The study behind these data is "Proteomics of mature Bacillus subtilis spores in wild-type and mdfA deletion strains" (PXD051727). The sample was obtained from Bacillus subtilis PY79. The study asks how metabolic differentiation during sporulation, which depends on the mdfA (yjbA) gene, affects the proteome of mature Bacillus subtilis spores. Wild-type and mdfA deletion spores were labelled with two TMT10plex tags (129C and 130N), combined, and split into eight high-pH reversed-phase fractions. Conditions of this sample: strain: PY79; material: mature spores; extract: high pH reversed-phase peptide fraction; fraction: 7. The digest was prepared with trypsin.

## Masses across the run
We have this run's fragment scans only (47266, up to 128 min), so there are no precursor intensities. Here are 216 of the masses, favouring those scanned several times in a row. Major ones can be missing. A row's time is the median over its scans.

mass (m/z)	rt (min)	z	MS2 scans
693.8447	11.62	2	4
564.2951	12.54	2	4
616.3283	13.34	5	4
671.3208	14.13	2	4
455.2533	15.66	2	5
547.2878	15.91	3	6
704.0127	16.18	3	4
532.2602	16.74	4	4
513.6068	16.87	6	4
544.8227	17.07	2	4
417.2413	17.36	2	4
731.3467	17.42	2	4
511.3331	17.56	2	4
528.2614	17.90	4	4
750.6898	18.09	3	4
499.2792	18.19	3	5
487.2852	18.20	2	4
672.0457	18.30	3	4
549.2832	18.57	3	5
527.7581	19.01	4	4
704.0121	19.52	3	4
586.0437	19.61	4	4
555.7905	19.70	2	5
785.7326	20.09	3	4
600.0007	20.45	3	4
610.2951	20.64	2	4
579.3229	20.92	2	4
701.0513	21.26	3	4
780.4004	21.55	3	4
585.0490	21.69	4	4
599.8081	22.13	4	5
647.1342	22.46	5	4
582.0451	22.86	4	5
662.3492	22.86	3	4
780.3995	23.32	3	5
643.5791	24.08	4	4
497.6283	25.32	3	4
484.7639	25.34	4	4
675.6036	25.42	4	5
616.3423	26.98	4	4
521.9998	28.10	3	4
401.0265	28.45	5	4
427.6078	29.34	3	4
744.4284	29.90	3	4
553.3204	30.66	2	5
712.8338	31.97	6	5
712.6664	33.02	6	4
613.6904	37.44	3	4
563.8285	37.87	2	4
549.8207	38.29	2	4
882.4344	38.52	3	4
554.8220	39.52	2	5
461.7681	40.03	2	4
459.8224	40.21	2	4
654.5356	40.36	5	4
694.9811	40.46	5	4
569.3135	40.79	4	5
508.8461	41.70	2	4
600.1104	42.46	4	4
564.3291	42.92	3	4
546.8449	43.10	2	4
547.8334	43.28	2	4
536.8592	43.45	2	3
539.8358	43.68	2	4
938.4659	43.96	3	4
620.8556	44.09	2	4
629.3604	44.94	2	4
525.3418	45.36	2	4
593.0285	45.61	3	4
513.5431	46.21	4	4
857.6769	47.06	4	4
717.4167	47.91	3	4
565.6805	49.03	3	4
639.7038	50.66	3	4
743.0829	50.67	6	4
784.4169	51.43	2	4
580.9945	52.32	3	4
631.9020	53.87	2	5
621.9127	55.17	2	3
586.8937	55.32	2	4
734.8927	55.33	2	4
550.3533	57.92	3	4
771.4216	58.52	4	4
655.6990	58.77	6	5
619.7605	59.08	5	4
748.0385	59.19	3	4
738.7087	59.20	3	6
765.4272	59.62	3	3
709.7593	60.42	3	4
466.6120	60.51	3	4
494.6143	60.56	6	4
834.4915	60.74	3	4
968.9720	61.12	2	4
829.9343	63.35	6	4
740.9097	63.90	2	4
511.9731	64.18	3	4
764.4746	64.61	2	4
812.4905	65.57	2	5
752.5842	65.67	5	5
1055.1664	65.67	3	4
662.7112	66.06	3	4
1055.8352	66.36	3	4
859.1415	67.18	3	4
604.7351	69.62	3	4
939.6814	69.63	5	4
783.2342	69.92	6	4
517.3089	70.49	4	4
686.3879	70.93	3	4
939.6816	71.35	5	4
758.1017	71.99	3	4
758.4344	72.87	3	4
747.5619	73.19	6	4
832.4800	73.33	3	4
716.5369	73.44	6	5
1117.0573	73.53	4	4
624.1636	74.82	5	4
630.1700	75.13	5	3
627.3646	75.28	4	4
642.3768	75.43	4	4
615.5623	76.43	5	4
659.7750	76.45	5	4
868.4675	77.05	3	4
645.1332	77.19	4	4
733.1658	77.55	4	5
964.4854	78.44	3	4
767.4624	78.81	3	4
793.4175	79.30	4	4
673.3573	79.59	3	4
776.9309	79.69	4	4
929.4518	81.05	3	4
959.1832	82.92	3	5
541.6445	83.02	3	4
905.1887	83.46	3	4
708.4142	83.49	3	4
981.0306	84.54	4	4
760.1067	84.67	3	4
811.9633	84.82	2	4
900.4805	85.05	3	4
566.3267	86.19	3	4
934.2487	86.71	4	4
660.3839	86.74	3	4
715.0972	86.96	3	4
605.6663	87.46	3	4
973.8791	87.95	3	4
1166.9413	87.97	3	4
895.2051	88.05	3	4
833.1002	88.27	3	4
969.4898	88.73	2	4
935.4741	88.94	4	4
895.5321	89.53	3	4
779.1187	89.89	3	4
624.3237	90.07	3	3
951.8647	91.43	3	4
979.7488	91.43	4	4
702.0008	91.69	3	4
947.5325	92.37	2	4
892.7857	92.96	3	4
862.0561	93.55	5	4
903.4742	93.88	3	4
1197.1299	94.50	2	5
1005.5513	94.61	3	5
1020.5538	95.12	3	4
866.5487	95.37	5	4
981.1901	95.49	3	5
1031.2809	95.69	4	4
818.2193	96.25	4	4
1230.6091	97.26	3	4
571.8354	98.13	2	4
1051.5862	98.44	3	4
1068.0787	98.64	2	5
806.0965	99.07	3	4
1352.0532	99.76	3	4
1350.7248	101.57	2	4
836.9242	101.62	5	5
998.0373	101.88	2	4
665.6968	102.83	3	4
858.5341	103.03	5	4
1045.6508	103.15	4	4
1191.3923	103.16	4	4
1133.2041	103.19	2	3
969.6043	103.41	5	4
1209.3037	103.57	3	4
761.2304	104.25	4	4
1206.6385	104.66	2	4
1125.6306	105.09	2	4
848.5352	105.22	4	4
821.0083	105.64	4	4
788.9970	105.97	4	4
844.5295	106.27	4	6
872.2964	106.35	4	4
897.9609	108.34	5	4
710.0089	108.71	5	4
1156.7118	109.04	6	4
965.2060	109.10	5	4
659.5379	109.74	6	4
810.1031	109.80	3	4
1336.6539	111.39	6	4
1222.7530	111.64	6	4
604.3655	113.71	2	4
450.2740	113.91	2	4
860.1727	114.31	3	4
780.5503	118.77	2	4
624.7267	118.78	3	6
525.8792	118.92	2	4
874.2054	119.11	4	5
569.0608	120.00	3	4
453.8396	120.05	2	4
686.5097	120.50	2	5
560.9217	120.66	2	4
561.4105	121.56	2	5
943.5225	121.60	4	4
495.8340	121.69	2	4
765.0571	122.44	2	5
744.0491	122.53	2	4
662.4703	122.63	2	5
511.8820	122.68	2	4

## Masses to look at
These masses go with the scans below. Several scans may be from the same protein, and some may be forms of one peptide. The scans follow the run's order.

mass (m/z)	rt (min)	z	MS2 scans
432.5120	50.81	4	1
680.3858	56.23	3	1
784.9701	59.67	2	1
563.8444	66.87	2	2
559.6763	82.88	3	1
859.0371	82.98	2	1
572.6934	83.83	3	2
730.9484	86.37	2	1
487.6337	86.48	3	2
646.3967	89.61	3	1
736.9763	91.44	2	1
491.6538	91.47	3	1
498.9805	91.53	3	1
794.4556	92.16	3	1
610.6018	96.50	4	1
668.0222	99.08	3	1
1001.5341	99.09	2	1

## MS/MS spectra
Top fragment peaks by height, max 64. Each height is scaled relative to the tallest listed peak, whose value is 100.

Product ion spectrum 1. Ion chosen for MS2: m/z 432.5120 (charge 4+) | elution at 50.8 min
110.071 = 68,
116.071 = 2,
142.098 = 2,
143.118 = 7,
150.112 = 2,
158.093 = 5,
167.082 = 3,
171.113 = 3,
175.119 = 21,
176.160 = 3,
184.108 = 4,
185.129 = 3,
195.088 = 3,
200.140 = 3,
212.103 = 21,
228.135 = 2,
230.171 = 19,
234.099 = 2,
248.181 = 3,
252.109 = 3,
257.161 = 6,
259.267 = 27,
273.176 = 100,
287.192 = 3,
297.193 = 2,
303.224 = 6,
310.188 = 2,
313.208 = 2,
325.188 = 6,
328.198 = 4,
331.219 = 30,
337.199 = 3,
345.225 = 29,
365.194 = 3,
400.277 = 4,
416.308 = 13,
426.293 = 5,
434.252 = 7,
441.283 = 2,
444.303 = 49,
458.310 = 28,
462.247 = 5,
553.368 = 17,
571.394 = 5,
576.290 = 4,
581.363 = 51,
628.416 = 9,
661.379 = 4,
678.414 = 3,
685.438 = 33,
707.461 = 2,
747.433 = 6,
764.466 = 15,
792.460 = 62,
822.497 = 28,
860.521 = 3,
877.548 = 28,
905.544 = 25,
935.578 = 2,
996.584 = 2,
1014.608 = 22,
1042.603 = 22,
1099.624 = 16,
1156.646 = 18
What each peak is: y1 = 175.119, y3 = 345.225, y4 = 458.310, y5 = 571.394, y6 = 628.416, y7 = 685.438, y8 = 822.497, y9 = 935.578, b1 = 331.219, b2 = 444.303, b3 = 581.363, b4 = 678.414, b5 = 792.460, b6 = 905.544, b7 = 1042.603, b8 = 1099.624, b9 = 1156.646, y1-17 = 158.093, y2-17 = 257.161, y3-17 = 328.198, y4-17 = 441.283, b2-18 = 426.293, a1 = 303.224, a2 = 416.308, a3 = 553.368, a5 = 764.466, a6 = 877.548, a7 = 1014.608, GL-28 internal = 143.118, GL internal = 171.113, PN-28 internal = 184.108, LA internal = 185.129, HG internal = 195.088, NI-28 internal = 200.140, PN internal = 212.103, NI internal = 228.135, HGG internal = 252.109, PNI internal = 325.188, NIH internal = 365.194, LHPN internal = 462.247, PNIHGG internal = 576.290, immonium H = 110.071, intact tag = 230.171
Peptide call: [TMT6plex]-TLHPNIHGGLLAVR 0.99
From: Bifunctional purine biosynthesis protein PurH (purH, P12048)

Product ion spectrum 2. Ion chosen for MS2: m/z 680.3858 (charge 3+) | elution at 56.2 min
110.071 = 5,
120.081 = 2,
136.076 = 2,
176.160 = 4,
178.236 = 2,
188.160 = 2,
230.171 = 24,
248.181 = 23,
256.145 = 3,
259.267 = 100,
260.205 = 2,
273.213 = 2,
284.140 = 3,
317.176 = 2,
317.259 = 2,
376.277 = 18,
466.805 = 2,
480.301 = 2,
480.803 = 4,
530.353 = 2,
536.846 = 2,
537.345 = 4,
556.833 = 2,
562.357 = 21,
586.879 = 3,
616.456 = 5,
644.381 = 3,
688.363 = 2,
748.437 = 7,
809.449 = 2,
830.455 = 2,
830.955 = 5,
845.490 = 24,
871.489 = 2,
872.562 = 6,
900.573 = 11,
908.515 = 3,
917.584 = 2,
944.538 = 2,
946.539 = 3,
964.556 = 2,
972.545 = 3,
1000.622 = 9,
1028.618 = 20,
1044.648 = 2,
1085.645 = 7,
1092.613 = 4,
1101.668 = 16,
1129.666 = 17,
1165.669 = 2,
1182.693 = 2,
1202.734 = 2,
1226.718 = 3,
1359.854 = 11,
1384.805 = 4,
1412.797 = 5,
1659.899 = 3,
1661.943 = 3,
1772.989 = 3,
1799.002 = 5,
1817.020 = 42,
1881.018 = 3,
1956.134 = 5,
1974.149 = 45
What each peak is: y1 = 376.277, y2 = 562.357, y3 = 748.437, y4 = 845.490, y5 = 946.539, y9 = 1661.943, b4 = 964.556, b5 = 1092.613, b5-64 = 1028.618, b6-64 = 1129.666, b7-64 = 1226.718, b8-64 = 1412.797, intact tag = 230.171
Peptide call: [TMT6plex]-M[Oxidation]K[TMT6plex]TEQTPWWK[TMT6plex] isolated at M+1 0.99
From: Trehalose-6-phosphate hydrolase (treA, P39795)

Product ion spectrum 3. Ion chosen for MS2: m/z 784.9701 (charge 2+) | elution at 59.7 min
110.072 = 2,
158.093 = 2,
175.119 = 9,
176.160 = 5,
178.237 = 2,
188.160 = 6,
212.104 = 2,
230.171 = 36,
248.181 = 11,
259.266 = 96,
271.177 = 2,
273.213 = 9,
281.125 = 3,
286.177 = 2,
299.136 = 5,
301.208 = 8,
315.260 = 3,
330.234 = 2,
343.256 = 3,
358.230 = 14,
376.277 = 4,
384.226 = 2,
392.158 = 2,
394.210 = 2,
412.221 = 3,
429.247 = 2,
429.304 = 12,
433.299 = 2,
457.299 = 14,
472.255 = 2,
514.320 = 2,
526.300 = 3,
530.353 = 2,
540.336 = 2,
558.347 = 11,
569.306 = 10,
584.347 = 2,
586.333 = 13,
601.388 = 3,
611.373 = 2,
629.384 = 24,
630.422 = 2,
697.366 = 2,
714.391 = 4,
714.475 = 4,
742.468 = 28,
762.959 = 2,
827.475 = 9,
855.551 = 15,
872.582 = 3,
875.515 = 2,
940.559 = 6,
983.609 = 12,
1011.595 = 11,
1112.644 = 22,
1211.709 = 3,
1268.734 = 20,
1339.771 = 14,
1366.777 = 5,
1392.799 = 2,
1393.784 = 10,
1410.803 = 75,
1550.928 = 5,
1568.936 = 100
What each peak is: y1 = 175.119, y6 = 586.333, y7 = 714.391, y8 = 827.475, y9 = 940.559, y10 = 1011.595, y11 = 1112.644, y12 = 1211.709, y13 = 1268.734, b1 = 301.208, b2 = 358.230, b3 = 457.299, b4 = 558.347, b5 = 629.384, b6 = 742.468, b7 = 855.551, b8 = 983.609, y1-17 = 158.093, y2-17 = 271.177, y5-17 = 472.255, y6-17 = 569.306, y7-17 = 697.366, b4-18 = 540.336, b5-18 = 611.373, a1 = 273.213, a2 = 330.234, a3 = 429.304, a4 = 530.353, a5 = 601.388, a6 = 714.475, precursor = 1568.936, PGG internal = 212.104, TAI internal = 286.177, PGGS internal = 299.136, PGGSI internal = 412.221, intact tag = 230.171
Peptide call: [TMT6plex]-AGVTAIIQPGGSIR 0.99
From: Bifunctional purine biosynthesis protein PurH (purH, P12048)

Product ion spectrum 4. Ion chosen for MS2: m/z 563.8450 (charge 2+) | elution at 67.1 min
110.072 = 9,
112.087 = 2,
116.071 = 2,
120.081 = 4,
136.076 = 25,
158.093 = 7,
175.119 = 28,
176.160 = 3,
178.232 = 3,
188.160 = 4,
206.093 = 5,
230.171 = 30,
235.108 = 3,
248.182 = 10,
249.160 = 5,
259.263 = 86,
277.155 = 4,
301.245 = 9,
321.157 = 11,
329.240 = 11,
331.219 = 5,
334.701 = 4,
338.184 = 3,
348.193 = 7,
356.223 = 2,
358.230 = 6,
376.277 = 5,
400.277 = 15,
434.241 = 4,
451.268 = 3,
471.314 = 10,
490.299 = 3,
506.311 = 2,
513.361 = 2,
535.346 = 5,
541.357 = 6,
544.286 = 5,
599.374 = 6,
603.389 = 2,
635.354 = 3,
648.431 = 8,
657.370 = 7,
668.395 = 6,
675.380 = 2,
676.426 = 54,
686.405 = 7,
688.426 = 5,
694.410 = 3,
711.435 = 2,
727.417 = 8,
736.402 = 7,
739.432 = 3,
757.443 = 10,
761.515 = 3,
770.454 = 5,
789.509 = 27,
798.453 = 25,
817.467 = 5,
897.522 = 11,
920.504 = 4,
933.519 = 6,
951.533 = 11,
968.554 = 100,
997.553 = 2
What each peak is: y1 = 175.119, y2 = 338.184, y3 = 451.268, y5 = 727.417, y6 = 798.453, b1 = 329.240, b2 = 400.277, b4 = 676.426, b5 = 789.509, y1-17 = 158.093, y2-17 = 321.157, y3-17 = 434.241, a1 = 301.245, a3 = 535.346, a4 = 648.431, a5 = 761.515, AYL internal = 348.193, immonium R-17 = 112.087, immonium Y = 136.076, intact tag = 230.171
Peptide call: [TMT6plex]-VAYLLYR 0.98
From: DNA helicase IV (helD, O32215)

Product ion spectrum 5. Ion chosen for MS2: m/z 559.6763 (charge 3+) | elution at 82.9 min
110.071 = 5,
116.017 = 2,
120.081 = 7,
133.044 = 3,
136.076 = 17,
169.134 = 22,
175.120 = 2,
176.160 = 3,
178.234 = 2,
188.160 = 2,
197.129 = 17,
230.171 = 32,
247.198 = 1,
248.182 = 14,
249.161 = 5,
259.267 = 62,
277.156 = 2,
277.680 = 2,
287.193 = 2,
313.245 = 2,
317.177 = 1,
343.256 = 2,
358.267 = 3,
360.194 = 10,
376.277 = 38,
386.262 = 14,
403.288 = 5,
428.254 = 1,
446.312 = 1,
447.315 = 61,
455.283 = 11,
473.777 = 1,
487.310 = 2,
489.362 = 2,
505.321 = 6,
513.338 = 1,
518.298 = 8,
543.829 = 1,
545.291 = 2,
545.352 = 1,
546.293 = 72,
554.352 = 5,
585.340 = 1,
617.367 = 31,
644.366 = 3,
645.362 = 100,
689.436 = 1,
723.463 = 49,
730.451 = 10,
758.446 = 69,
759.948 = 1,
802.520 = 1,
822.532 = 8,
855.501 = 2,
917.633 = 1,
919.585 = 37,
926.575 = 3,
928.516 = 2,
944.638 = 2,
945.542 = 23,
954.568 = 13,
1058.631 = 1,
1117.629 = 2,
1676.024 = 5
What each peak is: y1 = 376.277, y2 = 447.315, y4 = 723.463, y5 = 822.532, y6 = 919.585, b1 = 287.193, b2 = 386.262, b3 = 546.293, b4 = 645.362, b5 = 758.446, b6 = 855.501, b7 = 954.568, b8 = 1117.629, a2 = 358.267, a3 = 518.298, a4 = 617.367, a5 = 730.451, a7 = 926.575, PV-28 internal = 169.134, PV internal = 197.129, YL-28 internal = 249.161, YL internal = 277.156, PVY internal = 360.194, immonium C(cam) = 133.044, immonium Y = 136.076, intact tag = 230.171
Peptide call: [TMT6plex]-GVC[Carbamidomethyl]VIPVYLAK[TMT6plex] 0.99
From: DNA helicase IV (helD, O32215)

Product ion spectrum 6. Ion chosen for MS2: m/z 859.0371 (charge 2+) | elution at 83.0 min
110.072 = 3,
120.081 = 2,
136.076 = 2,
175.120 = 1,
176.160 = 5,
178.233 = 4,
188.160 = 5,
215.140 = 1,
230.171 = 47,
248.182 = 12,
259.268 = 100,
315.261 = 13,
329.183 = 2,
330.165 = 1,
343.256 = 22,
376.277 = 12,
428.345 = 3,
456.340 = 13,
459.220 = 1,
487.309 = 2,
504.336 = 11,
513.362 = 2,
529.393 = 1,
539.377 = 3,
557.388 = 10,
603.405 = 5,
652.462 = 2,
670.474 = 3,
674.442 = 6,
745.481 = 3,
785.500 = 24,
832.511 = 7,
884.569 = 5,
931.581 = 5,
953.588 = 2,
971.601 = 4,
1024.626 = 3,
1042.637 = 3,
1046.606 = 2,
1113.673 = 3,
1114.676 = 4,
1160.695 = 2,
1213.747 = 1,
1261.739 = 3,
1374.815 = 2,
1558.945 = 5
What each peak is: y1 = 376.277, y2 = 504.336, y3 = 603.405, y4 = 674.442, y5 = 745.481, y6 = 832.511, y7 = 931.581, y8 = 1046.606, b1 = 343.256, b2 = 456.340, b3 = 557.388, b4 = 670.474, b5 = 785.500, b6 = 884.569, b7 = 971.601, b8 = 1042.637, b9 = 1113.673, y2-17 = 487.309, b3-18 = 539.377, b4-18 = 652.462, b7-18 = 953.588, b8-18 = 1024.626, a1 = 315.261, a2 = 428.345, a3 = 529.393, LT internal = 215.140, VSAA internal = 329.183, TLD internal = 330.165, intact tag = 230.171, b9 M+1 = 1114.676
Peptide call: [TMT6plex]-LLTLDVSAAVQK[TMT6plex] isolated at M+1 0.99
From: Bifunctional purine biosynthesis protein PurH (purH, P12048)

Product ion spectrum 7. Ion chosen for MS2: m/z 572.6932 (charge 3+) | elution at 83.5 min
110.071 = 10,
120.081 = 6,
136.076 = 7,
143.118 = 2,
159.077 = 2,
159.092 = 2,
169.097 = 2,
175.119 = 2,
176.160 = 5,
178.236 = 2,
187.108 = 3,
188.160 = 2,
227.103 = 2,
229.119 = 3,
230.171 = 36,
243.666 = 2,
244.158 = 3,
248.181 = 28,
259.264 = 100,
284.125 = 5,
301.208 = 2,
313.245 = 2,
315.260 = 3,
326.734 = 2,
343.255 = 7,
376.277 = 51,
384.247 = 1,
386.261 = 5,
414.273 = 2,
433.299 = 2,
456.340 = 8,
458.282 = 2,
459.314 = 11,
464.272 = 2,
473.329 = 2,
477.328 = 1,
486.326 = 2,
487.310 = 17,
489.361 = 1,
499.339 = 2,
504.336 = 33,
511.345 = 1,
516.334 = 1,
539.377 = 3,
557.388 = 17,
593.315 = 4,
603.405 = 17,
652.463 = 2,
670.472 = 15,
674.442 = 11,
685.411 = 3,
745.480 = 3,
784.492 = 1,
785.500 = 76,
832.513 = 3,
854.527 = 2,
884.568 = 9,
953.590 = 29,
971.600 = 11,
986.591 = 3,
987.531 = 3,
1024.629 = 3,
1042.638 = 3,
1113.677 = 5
What each peak is: y1 = 376.277, y2 = 504.336, y3 = 603.405, y4 = 674.442, y5 = 745.480, y6 = 832.513, b1 = 343.255, b2 = 456.340, b3 = 557.388, b4 = 670.472, b5 = 785.500, b6 = 884.568, b7 = 971.600, b8 = 1042.638, b9 = 1113.677, y2-18 = 486.326, y2-17 = 487.310, y2-17^2 = 244.158, b3-18 = 539.377, b4-18 = 652.463, b7-18 = 953.590, b8-18 = 1024.629, a1 = 315.260, SA internal = 159.077, VS-18 internal = 169.097, VS internal = 187.108, LD internal = 229.119, intact tag = 230.171
Peptide call: [TMT6plex]-LLTLDVSAAVQK[TMT6plex] 0.99
From: Bifunctional purine biosynthesis protein PurH (purH, P12048)

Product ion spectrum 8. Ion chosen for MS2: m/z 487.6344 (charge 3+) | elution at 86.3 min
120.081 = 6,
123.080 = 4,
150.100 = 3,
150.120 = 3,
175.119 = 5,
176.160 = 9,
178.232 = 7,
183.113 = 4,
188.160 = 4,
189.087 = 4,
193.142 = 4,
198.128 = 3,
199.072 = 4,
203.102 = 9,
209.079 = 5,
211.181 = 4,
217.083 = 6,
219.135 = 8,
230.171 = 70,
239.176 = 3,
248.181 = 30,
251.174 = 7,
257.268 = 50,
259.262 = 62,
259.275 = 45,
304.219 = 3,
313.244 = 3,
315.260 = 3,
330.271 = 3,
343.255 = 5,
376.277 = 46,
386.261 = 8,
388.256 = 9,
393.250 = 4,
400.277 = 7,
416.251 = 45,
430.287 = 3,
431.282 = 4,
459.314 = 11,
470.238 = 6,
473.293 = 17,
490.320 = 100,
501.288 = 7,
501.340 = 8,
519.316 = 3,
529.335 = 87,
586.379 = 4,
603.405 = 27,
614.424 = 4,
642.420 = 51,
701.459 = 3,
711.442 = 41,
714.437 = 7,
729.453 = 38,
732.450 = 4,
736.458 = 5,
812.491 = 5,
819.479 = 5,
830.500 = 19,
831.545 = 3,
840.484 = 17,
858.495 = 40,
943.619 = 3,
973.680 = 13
What each peak is: y1 = 376.277, y2 = 490.320, y3 = 603.405, y4 = 732.450, y5 = 819.479, b1 = 416.251, b2 = 529.335, b3 = 642.420, b4 = 729.453, b5 = 858.495, y2-17 = 473.293, y3-17 = 586.379, y4-18 = 714.437, b4-18 = 711.442, b5-18 = 840.484, a1 = 388.256, a2 = 501.340, a3 = 614.424, a4 = 701.459, a5 = 830.500, SE-28 internal = 189.087, SE-18 internal = 199.072, SE internal = 217.083, intact tag = 230.171
Peptide call: [TMT6plex]-WLLSELNK[TMT6plex] 0.99
From: DNA helicase IV (helD, O32215)

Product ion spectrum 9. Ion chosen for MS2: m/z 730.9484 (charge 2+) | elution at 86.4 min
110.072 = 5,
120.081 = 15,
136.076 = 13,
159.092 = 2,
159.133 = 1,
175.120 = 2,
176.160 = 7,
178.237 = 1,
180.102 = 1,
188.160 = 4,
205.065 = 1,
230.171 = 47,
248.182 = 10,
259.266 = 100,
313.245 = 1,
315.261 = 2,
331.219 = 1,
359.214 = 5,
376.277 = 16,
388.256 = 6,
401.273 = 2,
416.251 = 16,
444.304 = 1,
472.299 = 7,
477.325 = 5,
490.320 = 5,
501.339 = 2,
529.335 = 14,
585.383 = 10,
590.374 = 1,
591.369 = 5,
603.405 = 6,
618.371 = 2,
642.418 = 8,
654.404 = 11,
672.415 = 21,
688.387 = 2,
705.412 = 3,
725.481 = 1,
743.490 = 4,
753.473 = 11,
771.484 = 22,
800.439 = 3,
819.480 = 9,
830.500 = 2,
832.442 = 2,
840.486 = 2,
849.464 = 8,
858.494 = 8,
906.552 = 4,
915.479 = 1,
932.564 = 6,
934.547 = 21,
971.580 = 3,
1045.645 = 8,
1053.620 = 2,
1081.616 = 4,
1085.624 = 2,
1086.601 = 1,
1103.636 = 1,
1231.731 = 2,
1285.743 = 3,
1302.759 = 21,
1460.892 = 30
The same neutral mass as scan 8, at another charge and at about the same time. Recurring here: that scan's b1, b2, b3, b5, y1, y2, y3 and y5.
What each peak is: y1 = 376.277, y2 = 490.320, y3 = 603.405, y5 = 819.480, y6 = 932.564, y7 = 1045.645, b1 = 416.251, b2 = 529.335, b3 = 642.418, b5 = 858.494, b6 = 971.580, b7 = 1085.624, b5-18 = 840.486, a1 = 388.256, a2 = 501.339, a5 = 830.500, precursor = 1460.892, immonium W = 159.092, intact tag = 230.171
Peptide call: [TMT6plex]-WLLSELNK[TMT6plex] 0.99
From: DNA helicase IV (helD, O32215)

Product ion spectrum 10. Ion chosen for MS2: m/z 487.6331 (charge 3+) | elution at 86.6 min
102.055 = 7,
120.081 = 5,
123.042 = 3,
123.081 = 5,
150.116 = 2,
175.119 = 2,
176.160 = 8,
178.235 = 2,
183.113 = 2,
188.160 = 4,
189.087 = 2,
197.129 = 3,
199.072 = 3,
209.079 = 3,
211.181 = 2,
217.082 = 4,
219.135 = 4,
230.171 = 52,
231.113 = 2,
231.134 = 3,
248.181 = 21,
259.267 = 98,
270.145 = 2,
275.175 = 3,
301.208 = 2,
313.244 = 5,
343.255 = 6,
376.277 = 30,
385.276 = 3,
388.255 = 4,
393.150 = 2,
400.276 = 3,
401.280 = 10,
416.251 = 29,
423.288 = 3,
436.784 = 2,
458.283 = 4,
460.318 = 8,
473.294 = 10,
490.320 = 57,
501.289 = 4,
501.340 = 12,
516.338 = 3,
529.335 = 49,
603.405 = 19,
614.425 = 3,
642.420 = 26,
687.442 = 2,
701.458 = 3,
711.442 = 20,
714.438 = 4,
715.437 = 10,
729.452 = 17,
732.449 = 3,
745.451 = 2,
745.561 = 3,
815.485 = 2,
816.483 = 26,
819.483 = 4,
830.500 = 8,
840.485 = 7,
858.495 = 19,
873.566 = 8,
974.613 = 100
The same precursor as scan 8 and at about the same time. Recurring here: that scan's b3, b4, b5, y1, y2, y3, y4 and y5.
What each peak is: y1 = 376.277, y2 = 490.320, y3 = 603.405, y4 = 732.449, y5 = 819.483, b1 = 416.251, b2 = 529.335, b3 = 642.420, b4 = 729.452, b5 = 858.495, y2-17 = 473.294, y4-18 = 714.438, b4-18 = 711.442, b5-18 = 840.485, a1 = 388.255, a2 = 501.340, a3 = 614.425, a4 = 701.458, a5 = 830.500, SE-28 internal = 189.087, SE-18 internal = 199.072, SE internal = 217.082, immonium E = 102.055, intact tag = 230.171
Peptide call: [TMT6plex]-WLLSELNK[TMT6plex] 0.99
From: DNA helicase IV (helD, O32215)

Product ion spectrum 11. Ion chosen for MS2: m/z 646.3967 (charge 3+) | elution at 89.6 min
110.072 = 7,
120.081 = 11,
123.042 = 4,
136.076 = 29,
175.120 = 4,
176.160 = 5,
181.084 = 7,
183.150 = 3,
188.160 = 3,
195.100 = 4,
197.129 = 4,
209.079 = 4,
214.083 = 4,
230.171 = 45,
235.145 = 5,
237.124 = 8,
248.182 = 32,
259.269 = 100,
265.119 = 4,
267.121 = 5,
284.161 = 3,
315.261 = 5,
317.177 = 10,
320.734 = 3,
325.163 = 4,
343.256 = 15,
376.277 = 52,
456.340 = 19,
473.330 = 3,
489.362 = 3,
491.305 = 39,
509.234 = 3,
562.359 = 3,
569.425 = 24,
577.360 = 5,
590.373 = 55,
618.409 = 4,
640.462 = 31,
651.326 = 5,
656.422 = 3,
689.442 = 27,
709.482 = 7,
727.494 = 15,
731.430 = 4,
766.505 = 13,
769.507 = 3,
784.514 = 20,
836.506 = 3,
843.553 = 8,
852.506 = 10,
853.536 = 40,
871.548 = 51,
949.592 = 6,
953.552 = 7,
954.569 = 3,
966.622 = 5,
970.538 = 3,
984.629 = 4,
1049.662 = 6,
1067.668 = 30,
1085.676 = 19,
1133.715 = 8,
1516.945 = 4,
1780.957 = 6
What each peak is: y1 = 376.277, y2 = 491.305, y3 = 590.373, y4 = 689.442, y5 = 852.506, y6 = 953.552, b1 = 343.256, b2 = 456.340, b3 = 569.425, b4 = 640.462, b5 = 727.494, b6 = 784.514, b7 = 871.548, b8 = 984.629, b9 = 1085.676, b5-18 = 709.482, b6-18 = 766.505, b7-18 = 853.536, b8-18 = 966.622, b9-18 = 1067.668, a1 = 315.261, a7 = 843.553, TY-28 internal = 237.124, TY internal = 265.119, immonium Y = 136.076, intact tag = 230.171
Peptide call: [TMT6plex]-ILLASGSITYVVDK[TMT6plex] 0.99
From: HTH-type transcriptional regulator MhqR (mhqR, O31672)
Likely co-fragmented peptide: [TMT6plex]-IIAEIFK[TMT6plex] [z=2] - b4 = 656.422, b5 = 769.507, y5 = 836.506, y6 = 949.592

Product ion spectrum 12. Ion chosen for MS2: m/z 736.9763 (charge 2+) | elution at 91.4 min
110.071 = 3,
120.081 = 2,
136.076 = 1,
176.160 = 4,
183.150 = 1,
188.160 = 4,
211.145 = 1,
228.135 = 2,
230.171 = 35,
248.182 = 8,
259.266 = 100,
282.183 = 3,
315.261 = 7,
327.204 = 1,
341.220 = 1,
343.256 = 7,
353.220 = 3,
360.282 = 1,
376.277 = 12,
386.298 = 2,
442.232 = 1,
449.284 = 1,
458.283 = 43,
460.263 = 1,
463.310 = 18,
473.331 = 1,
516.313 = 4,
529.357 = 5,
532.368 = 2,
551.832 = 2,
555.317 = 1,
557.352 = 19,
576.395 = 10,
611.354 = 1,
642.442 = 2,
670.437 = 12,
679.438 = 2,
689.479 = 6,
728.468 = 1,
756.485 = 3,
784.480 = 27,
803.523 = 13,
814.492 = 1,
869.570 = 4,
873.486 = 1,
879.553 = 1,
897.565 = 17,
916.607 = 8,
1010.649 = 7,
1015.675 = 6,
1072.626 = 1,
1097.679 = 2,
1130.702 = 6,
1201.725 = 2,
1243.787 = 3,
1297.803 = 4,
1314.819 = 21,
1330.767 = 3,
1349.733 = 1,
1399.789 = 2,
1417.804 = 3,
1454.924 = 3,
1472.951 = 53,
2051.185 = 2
What each peak is: y1 = 376.277, y2 = 463.310, y3 = 576.395, y4 = 689.479, y5 = 803.523, y6 = 916.607, y7 = 1015.675, y8 = 1130.702, b1 = 343.256, b2 = 458.283, b3 = 557.352, b4 = 670.437, b5 = 784.480, b6 = 897.565, b7 = 1010.649, b8 = 1097.679, b6-18 = 879.553, a1 = 315.261, a3 = 529.357, a4 = 642.442, a5 = 756.485, a6 = 869.570, precursor-17^2 = 728.468, precursor = 1472.951, IN internal = 228.135, VIN internal = 327.204, INL internal = 341.220, DVIN internal = 442.232, intact tag = 230.171
Peptide call: [TMT6plex]-LDVINLISK[TMT6plex] 0.99
From: Trehalose-6-phosphate hydrolase (treA, P39795)
Likely co-fragmented peptide: [TMT6plex]-TEVK[TMT6plex]DAVESIFGVK[TMT6plex] [z=3] - b2 = 460.263, y3 = 532.368, y4 = 679.438, b7 = 1201.725, b8 = 1330.767, b9 = 1417.804

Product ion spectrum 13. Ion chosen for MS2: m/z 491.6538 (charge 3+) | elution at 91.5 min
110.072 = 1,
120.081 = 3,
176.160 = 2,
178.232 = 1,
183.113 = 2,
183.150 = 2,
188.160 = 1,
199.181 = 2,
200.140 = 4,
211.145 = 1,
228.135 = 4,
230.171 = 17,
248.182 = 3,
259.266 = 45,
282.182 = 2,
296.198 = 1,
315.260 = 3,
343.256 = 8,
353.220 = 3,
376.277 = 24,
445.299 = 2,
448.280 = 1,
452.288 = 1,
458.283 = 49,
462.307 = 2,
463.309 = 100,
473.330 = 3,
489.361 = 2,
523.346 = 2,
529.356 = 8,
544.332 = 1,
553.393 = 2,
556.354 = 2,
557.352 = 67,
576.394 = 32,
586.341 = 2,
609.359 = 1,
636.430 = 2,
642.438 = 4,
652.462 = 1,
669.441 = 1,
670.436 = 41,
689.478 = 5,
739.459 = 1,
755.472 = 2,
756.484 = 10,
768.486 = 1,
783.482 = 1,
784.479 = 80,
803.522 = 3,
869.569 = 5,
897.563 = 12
Same neutral mass as scan 12, at another charge and at about the same time. Shared peaks include scan 12's b4, b5, b6, y1, y2, y3, y4 and y5.
What each peak is: y1 = 376.277, y2 = 463.309, y3 = 576.394, y4 = 689.478, y5 = 803.522, b1 = 343.256, b2 = 458.283, b3 = 557.352, b4 = 670.436, b5 = 784.479, b6 = 897.563, y2-18 = 445.299, a1 = 315.260, a3 = 529.356, a4 = 642.438, a5 = 756.484, a6 = 869.569, IN-28 internal = 200.140, IN internal = 228.135, intact tag = 230.171
Peptide call: [TMT6plex]-LDVINLISK[TMT6plex] 0.99
From: Trehalose-6-phosphate hydrolase (treA, P39795)

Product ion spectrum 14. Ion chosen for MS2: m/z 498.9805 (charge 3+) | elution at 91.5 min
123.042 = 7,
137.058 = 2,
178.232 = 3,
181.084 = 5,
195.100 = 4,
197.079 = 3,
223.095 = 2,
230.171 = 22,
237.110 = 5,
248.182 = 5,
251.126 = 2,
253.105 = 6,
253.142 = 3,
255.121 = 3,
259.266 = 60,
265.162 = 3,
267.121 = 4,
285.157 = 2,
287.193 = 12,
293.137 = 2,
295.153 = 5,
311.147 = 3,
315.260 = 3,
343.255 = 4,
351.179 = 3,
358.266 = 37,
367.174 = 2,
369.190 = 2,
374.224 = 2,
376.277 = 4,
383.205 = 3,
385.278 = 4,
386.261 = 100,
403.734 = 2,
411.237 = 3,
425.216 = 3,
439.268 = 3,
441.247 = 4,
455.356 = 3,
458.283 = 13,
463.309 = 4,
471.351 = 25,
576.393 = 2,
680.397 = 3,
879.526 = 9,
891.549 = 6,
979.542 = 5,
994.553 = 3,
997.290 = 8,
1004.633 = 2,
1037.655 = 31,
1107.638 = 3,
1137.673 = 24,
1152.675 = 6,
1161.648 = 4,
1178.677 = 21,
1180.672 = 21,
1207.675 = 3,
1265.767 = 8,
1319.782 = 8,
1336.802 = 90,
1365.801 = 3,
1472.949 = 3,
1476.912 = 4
What each peak is: no ion series assigned
Peptide call: not identified

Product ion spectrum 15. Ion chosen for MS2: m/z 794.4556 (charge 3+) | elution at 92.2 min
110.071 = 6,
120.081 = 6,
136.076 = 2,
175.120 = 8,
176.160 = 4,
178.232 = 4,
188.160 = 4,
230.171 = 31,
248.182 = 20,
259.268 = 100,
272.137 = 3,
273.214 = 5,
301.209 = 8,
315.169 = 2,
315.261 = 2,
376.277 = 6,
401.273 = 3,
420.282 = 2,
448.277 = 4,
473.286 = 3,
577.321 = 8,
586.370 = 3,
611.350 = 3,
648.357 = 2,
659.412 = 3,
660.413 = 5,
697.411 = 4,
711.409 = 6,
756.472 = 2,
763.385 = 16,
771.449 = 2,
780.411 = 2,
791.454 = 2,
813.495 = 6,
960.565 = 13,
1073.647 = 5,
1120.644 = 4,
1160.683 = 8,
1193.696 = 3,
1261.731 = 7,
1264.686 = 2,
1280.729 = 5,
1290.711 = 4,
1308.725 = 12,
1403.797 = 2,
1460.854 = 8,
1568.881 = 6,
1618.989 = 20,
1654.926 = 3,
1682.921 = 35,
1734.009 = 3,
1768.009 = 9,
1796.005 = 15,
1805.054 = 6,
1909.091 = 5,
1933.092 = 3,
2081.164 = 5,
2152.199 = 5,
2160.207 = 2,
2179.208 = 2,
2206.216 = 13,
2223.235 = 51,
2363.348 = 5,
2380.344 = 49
What each peak is: y1 = 175.120, y4 = 473.286, y5 = 586.370, y7 = 756.472, y8 = 813.495, y9 = 960.565, y10 = 1073.647, y11 = 1160.683, y12 = 1261.731, y13 = 1618.989, y14 = 1734.009, y15 = 1805.054, y17 = 2081.164, b1 = 301.209, b2 = 448.277, b3 = 577.321, b4 = 648.357, b5 = 763.385, b6 = 1120.644, b7^2 = 611.350, b8 = 1308.725, b9^2 = 711.409, b10 = 1568.881, b12 = 1682.921, b13 = 1796.005, b14 = 1909.091, y2-17 = 272.137, b8-18 = 1290.711, b9-18 = 1403.797, a1 = 273.214, a2 = 420.282, a8 = 1280.729, a12 = 1654.926, a13 = 1768.009, immonium F = 120.081, intact tag = 230.171
Peptide call: [TMT6plex]-AFEADK[TMT6plex]TSIFGGIIALNR 0.99
From: Bifunctional purine biosynthesis protein PurH (purH, P12048)

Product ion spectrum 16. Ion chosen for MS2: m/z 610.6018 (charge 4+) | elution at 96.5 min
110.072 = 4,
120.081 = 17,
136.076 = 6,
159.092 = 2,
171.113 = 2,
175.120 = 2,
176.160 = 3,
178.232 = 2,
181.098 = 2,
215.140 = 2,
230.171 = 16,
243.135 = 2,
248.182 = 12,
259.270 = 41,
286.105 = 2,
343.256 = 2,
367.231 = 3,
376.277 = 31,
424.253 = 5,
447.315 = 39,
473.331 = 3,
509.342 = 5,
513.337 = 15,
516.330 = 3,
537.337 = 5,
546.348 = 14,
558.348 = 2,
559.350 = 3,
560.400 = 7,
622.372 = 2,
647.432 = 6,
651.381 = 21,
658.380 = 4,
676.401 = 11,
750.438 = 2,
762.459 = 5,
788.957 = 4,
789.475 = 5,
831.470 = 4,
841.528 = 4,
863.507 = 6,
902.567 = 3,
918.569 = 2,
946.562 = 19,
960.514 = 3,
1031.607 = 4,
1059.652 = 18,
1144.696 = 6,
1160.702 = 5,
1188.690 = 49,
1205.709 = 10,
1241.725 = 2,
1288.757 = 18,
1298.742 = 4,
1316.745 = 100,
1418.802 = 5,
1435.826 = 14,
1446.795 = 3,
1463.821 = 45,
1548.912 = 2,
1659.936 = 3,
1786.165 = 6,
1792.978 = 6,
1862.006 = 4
What each peak is: y1 = 376.277, y2 = 513.337, y3 = 676.401, y5 = 902.567, y6 = 1031.607, y7 = 1144.696, b1 = 367.231, b2 = 424.253, b3 = 537.337, b4 = 651.381, b6-18 = 831.470, b7-18 = 960.514, a3 = 509.342, immonium H = 110.072, immonium F = 120.081, immonium Y = 136.076, intact tag = 230.171
Peptide call: [TMT6plex]-HGLNPTEFAVLELLYHK[TMT6plex] 0.99
From: HTH-type transcriptional regulator MhqR (mhqR, O31672)
Likely co-fragmented peptide: [TMT6plex]-TK[TMT6plex]EEIEQFLTDSLAK[TMT6plex] [z=4] - y2 = 447.315, y3 = 560.400, y4 = 647.432, y5 = 762.459, y6 = 863.507, b4 = 946.562, b5 = 1059.652, b6 = 1188.690, b7 = 1316.745, b8 = 1463.821, b11 = 1792.978

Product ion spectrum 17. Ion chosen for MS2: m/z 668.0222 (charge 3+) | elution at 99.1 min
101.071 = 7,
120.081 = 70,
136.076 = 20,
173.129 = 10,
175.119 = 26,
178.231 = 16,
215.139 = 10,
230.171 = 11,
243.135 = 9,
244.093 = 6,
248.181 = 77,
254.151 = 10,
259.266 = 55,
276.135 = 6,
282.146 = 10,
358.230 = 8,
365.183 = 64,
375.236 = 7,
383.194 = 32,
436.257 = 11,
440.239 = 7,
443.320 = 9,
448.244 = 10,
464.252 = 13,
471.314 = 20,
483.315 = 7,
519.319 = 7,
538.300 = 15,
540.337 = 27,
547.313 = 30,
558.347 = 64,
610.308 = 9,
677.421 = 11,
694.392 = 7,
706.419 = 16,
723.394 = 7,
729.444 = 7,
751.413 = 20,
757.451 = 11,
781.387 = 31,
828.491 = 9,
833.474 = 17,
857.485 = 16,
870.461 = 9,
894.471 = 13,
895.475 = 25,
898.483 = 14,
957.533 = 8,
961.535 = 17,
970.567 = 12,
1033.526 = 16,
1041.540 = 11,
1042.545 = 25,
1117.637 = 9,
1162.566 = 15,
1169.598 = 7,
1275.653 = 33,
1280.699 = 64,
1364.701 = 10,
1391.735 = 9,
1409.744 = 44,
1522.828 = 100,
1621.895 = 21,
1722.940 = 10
What each peak is: y1 = 175.119, y3 = 375.236, y4 = 538.300, y6 = 781.387, y7 = 894.471, y8 = 1041.540, y9 = 1169.598, b2 = 358.230, b3 = 471.314, b4 = 558.347, b6 = 833.474, b7 = 961.535, b4-18 = 540.337, a3 = 443.320, immonium Q = 101.071, immonium F = 120.081, immonium Y = 136.076, intact tag = 230.171
Peptide call: [TMT6plex]-AGLSFQQFINEYVTR 0.99
From: DNA helicase IV (helD, O32215)

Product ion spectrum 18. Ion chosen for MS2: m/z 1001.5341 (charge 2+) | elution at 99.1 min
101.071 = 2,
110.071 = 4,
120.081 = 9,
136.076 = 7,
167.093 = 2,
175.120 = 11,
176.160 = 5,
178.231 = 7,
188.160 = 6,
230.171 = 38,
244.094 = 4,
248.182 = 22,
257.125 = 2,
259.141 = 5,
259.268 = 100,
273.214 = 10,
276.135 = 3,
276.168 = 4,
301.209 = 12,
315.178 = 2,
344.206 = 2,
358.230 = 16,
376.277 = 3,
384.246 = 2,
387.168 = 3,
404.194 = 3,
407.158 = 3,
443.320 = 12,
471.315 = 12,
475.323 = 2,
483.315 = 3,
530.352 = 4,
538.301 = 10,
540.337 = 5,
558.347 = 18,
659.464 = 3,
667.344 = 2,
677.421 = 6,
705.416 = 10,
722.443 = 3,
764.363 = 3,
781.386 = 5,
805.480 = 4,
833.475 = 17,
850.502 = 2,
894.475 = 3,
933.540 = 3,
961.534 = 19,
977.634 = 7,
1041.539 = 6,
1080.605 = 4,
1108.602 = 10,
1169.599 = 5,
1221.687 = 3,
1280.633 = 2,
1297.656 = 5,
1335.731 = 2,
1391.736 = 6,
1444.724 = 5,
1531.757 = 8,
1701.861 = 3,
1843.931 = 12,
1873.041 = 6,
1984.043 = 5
The same neutral mass as scan 17, in a different charge state and at about the same time. Shared peaks include that scan's b6, b7, y1, y4, y6, y7, y8 and y9.
What each peak is: y1 = 175.120, y2 = 276.168, y4 = 538.301, y5 = 667.344, y6 = 781.386, y7 = 894.475, y8 = 1041.539, y9 = 1169.599, y10 = 1297.656, y11 = 1444.724, y12 = 1531.757, y14 = 1701.861, b1 = 301.209, b2 = 358.230, b3 = 471.315, b4 = 558.347, b5 = 705.416, b6 = 833.475, b7 = 961.534, b8 = 1108.602, b9 = 1221.687, b10 = 1335.731, y2-17 = 259.141, y6-17 = 764.363, y10-17 = 1280.633, b4-18 = 540.337, a1 = 273.214, a3 = 443.320, a4 = 530.352, a5 = 677.421, a6 = 805.480, a7 = 933.540, a8 = 1080.605, NE internal = 244.094, QQ internal = 257.125, FQ internal = 276.135, FQQ internal = 404.194, NEY internal = 407.158, immonium Q = 101.071, immonium F = 120.081, immonium Y = 136.076, intact tag = 230.171
Peptide call: [TMT6plex]-AGLSFQQFINEYVTR 0.99
From: DNA helicase IV (helD, O32215)

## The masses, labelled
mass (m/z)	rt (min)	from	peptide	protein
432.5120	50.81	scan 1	[TMT6plex]-TLHPNIHGGLLAVR	purH
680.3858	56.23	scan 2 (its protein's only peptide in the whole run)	[TMT6plex]-M[Oxidation]K[TMT6plex]TEQTPWWK[TMT6plex] isolated at M+1	treA (rests on one peptide)
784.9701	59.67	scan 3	[TMT6plex]-AGVTAIIQPGGSIR	purH
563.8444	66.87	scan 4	[TMT6plex]-VAYLLYR	helD
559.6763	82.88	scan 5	[TMT6plex]-GVC[Carbamidomethyl]VIPVYLAK[TMT6plex]	helD
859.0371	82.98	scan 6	[TMT6plex]-LLTLDVSAAVQK[TMT6plex] isolated at M+1	purH
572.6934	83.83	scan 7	[TMT6plex]-LLTLDVSAAVQK[TMT6plex]	purH
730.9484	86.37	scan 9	[TMT6plex]-WLLSELNK[TMT6plex]	helD
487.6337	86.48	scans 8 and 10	[TMT6plex]-WLLSELNK[TMT6plex]	helD
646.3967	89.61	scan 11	[TMT6plex]-ILLASGSITYVVDK[TMT6plex]	mhqR
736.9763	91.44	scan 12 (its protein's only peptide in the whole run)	[TMT6plex]-LDVINLISK[TMT6plex]	treA (rests on one peptide)
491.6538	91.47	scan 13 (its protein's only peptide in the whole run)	[TMT6plex]-LDVINLISK[TMT6plex]	treA (rests on one peptide)
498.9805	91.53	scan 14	no label	-
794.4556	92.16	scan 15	[TMT6plex]-AFEADK[TMT6plex]TSIFGGIIALNR	purH
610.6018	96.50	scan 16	[TMT6plex]-HGLNPTEFAVLELLYHK[TMT6plex]	mhqR
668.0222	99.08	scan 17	[TMT6plex]-AGLSFQQFINEYVTR	helD
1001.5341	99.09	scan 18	[TMT6plex]-AGLSFQQFINEYVTR	helD

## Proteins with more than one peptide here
- Scans 1, 3, 6, 7 and 15: 4 peptides of Bifunctional purine biosynthesis protein PurH (purH, P12048). These scans cover residues 66-79, 294-311, 350-361 and 474-487 of its 512 residues.
- Scans 2, 12 and 13: 2 peptides of Trehalose-6-phosphate hydrolase (treA, P39795). These scans cover residues 1-10 and 202-210 of its 561 residues.
- Scans 4, 5, 8, 9, 10, 17 and 18: 4 peptides of DNA helicase IV (helD, O32215). These scans cover residues 247-253, 337-351, 398-405 and 703-713 of its 774 residues.
- Scans 11 and 16: 2 peptides of HTH-type transcriptional regulator MhqR (mhqR, O31672). These scans cover residues 30-46 and 58-71 of its 145 residues.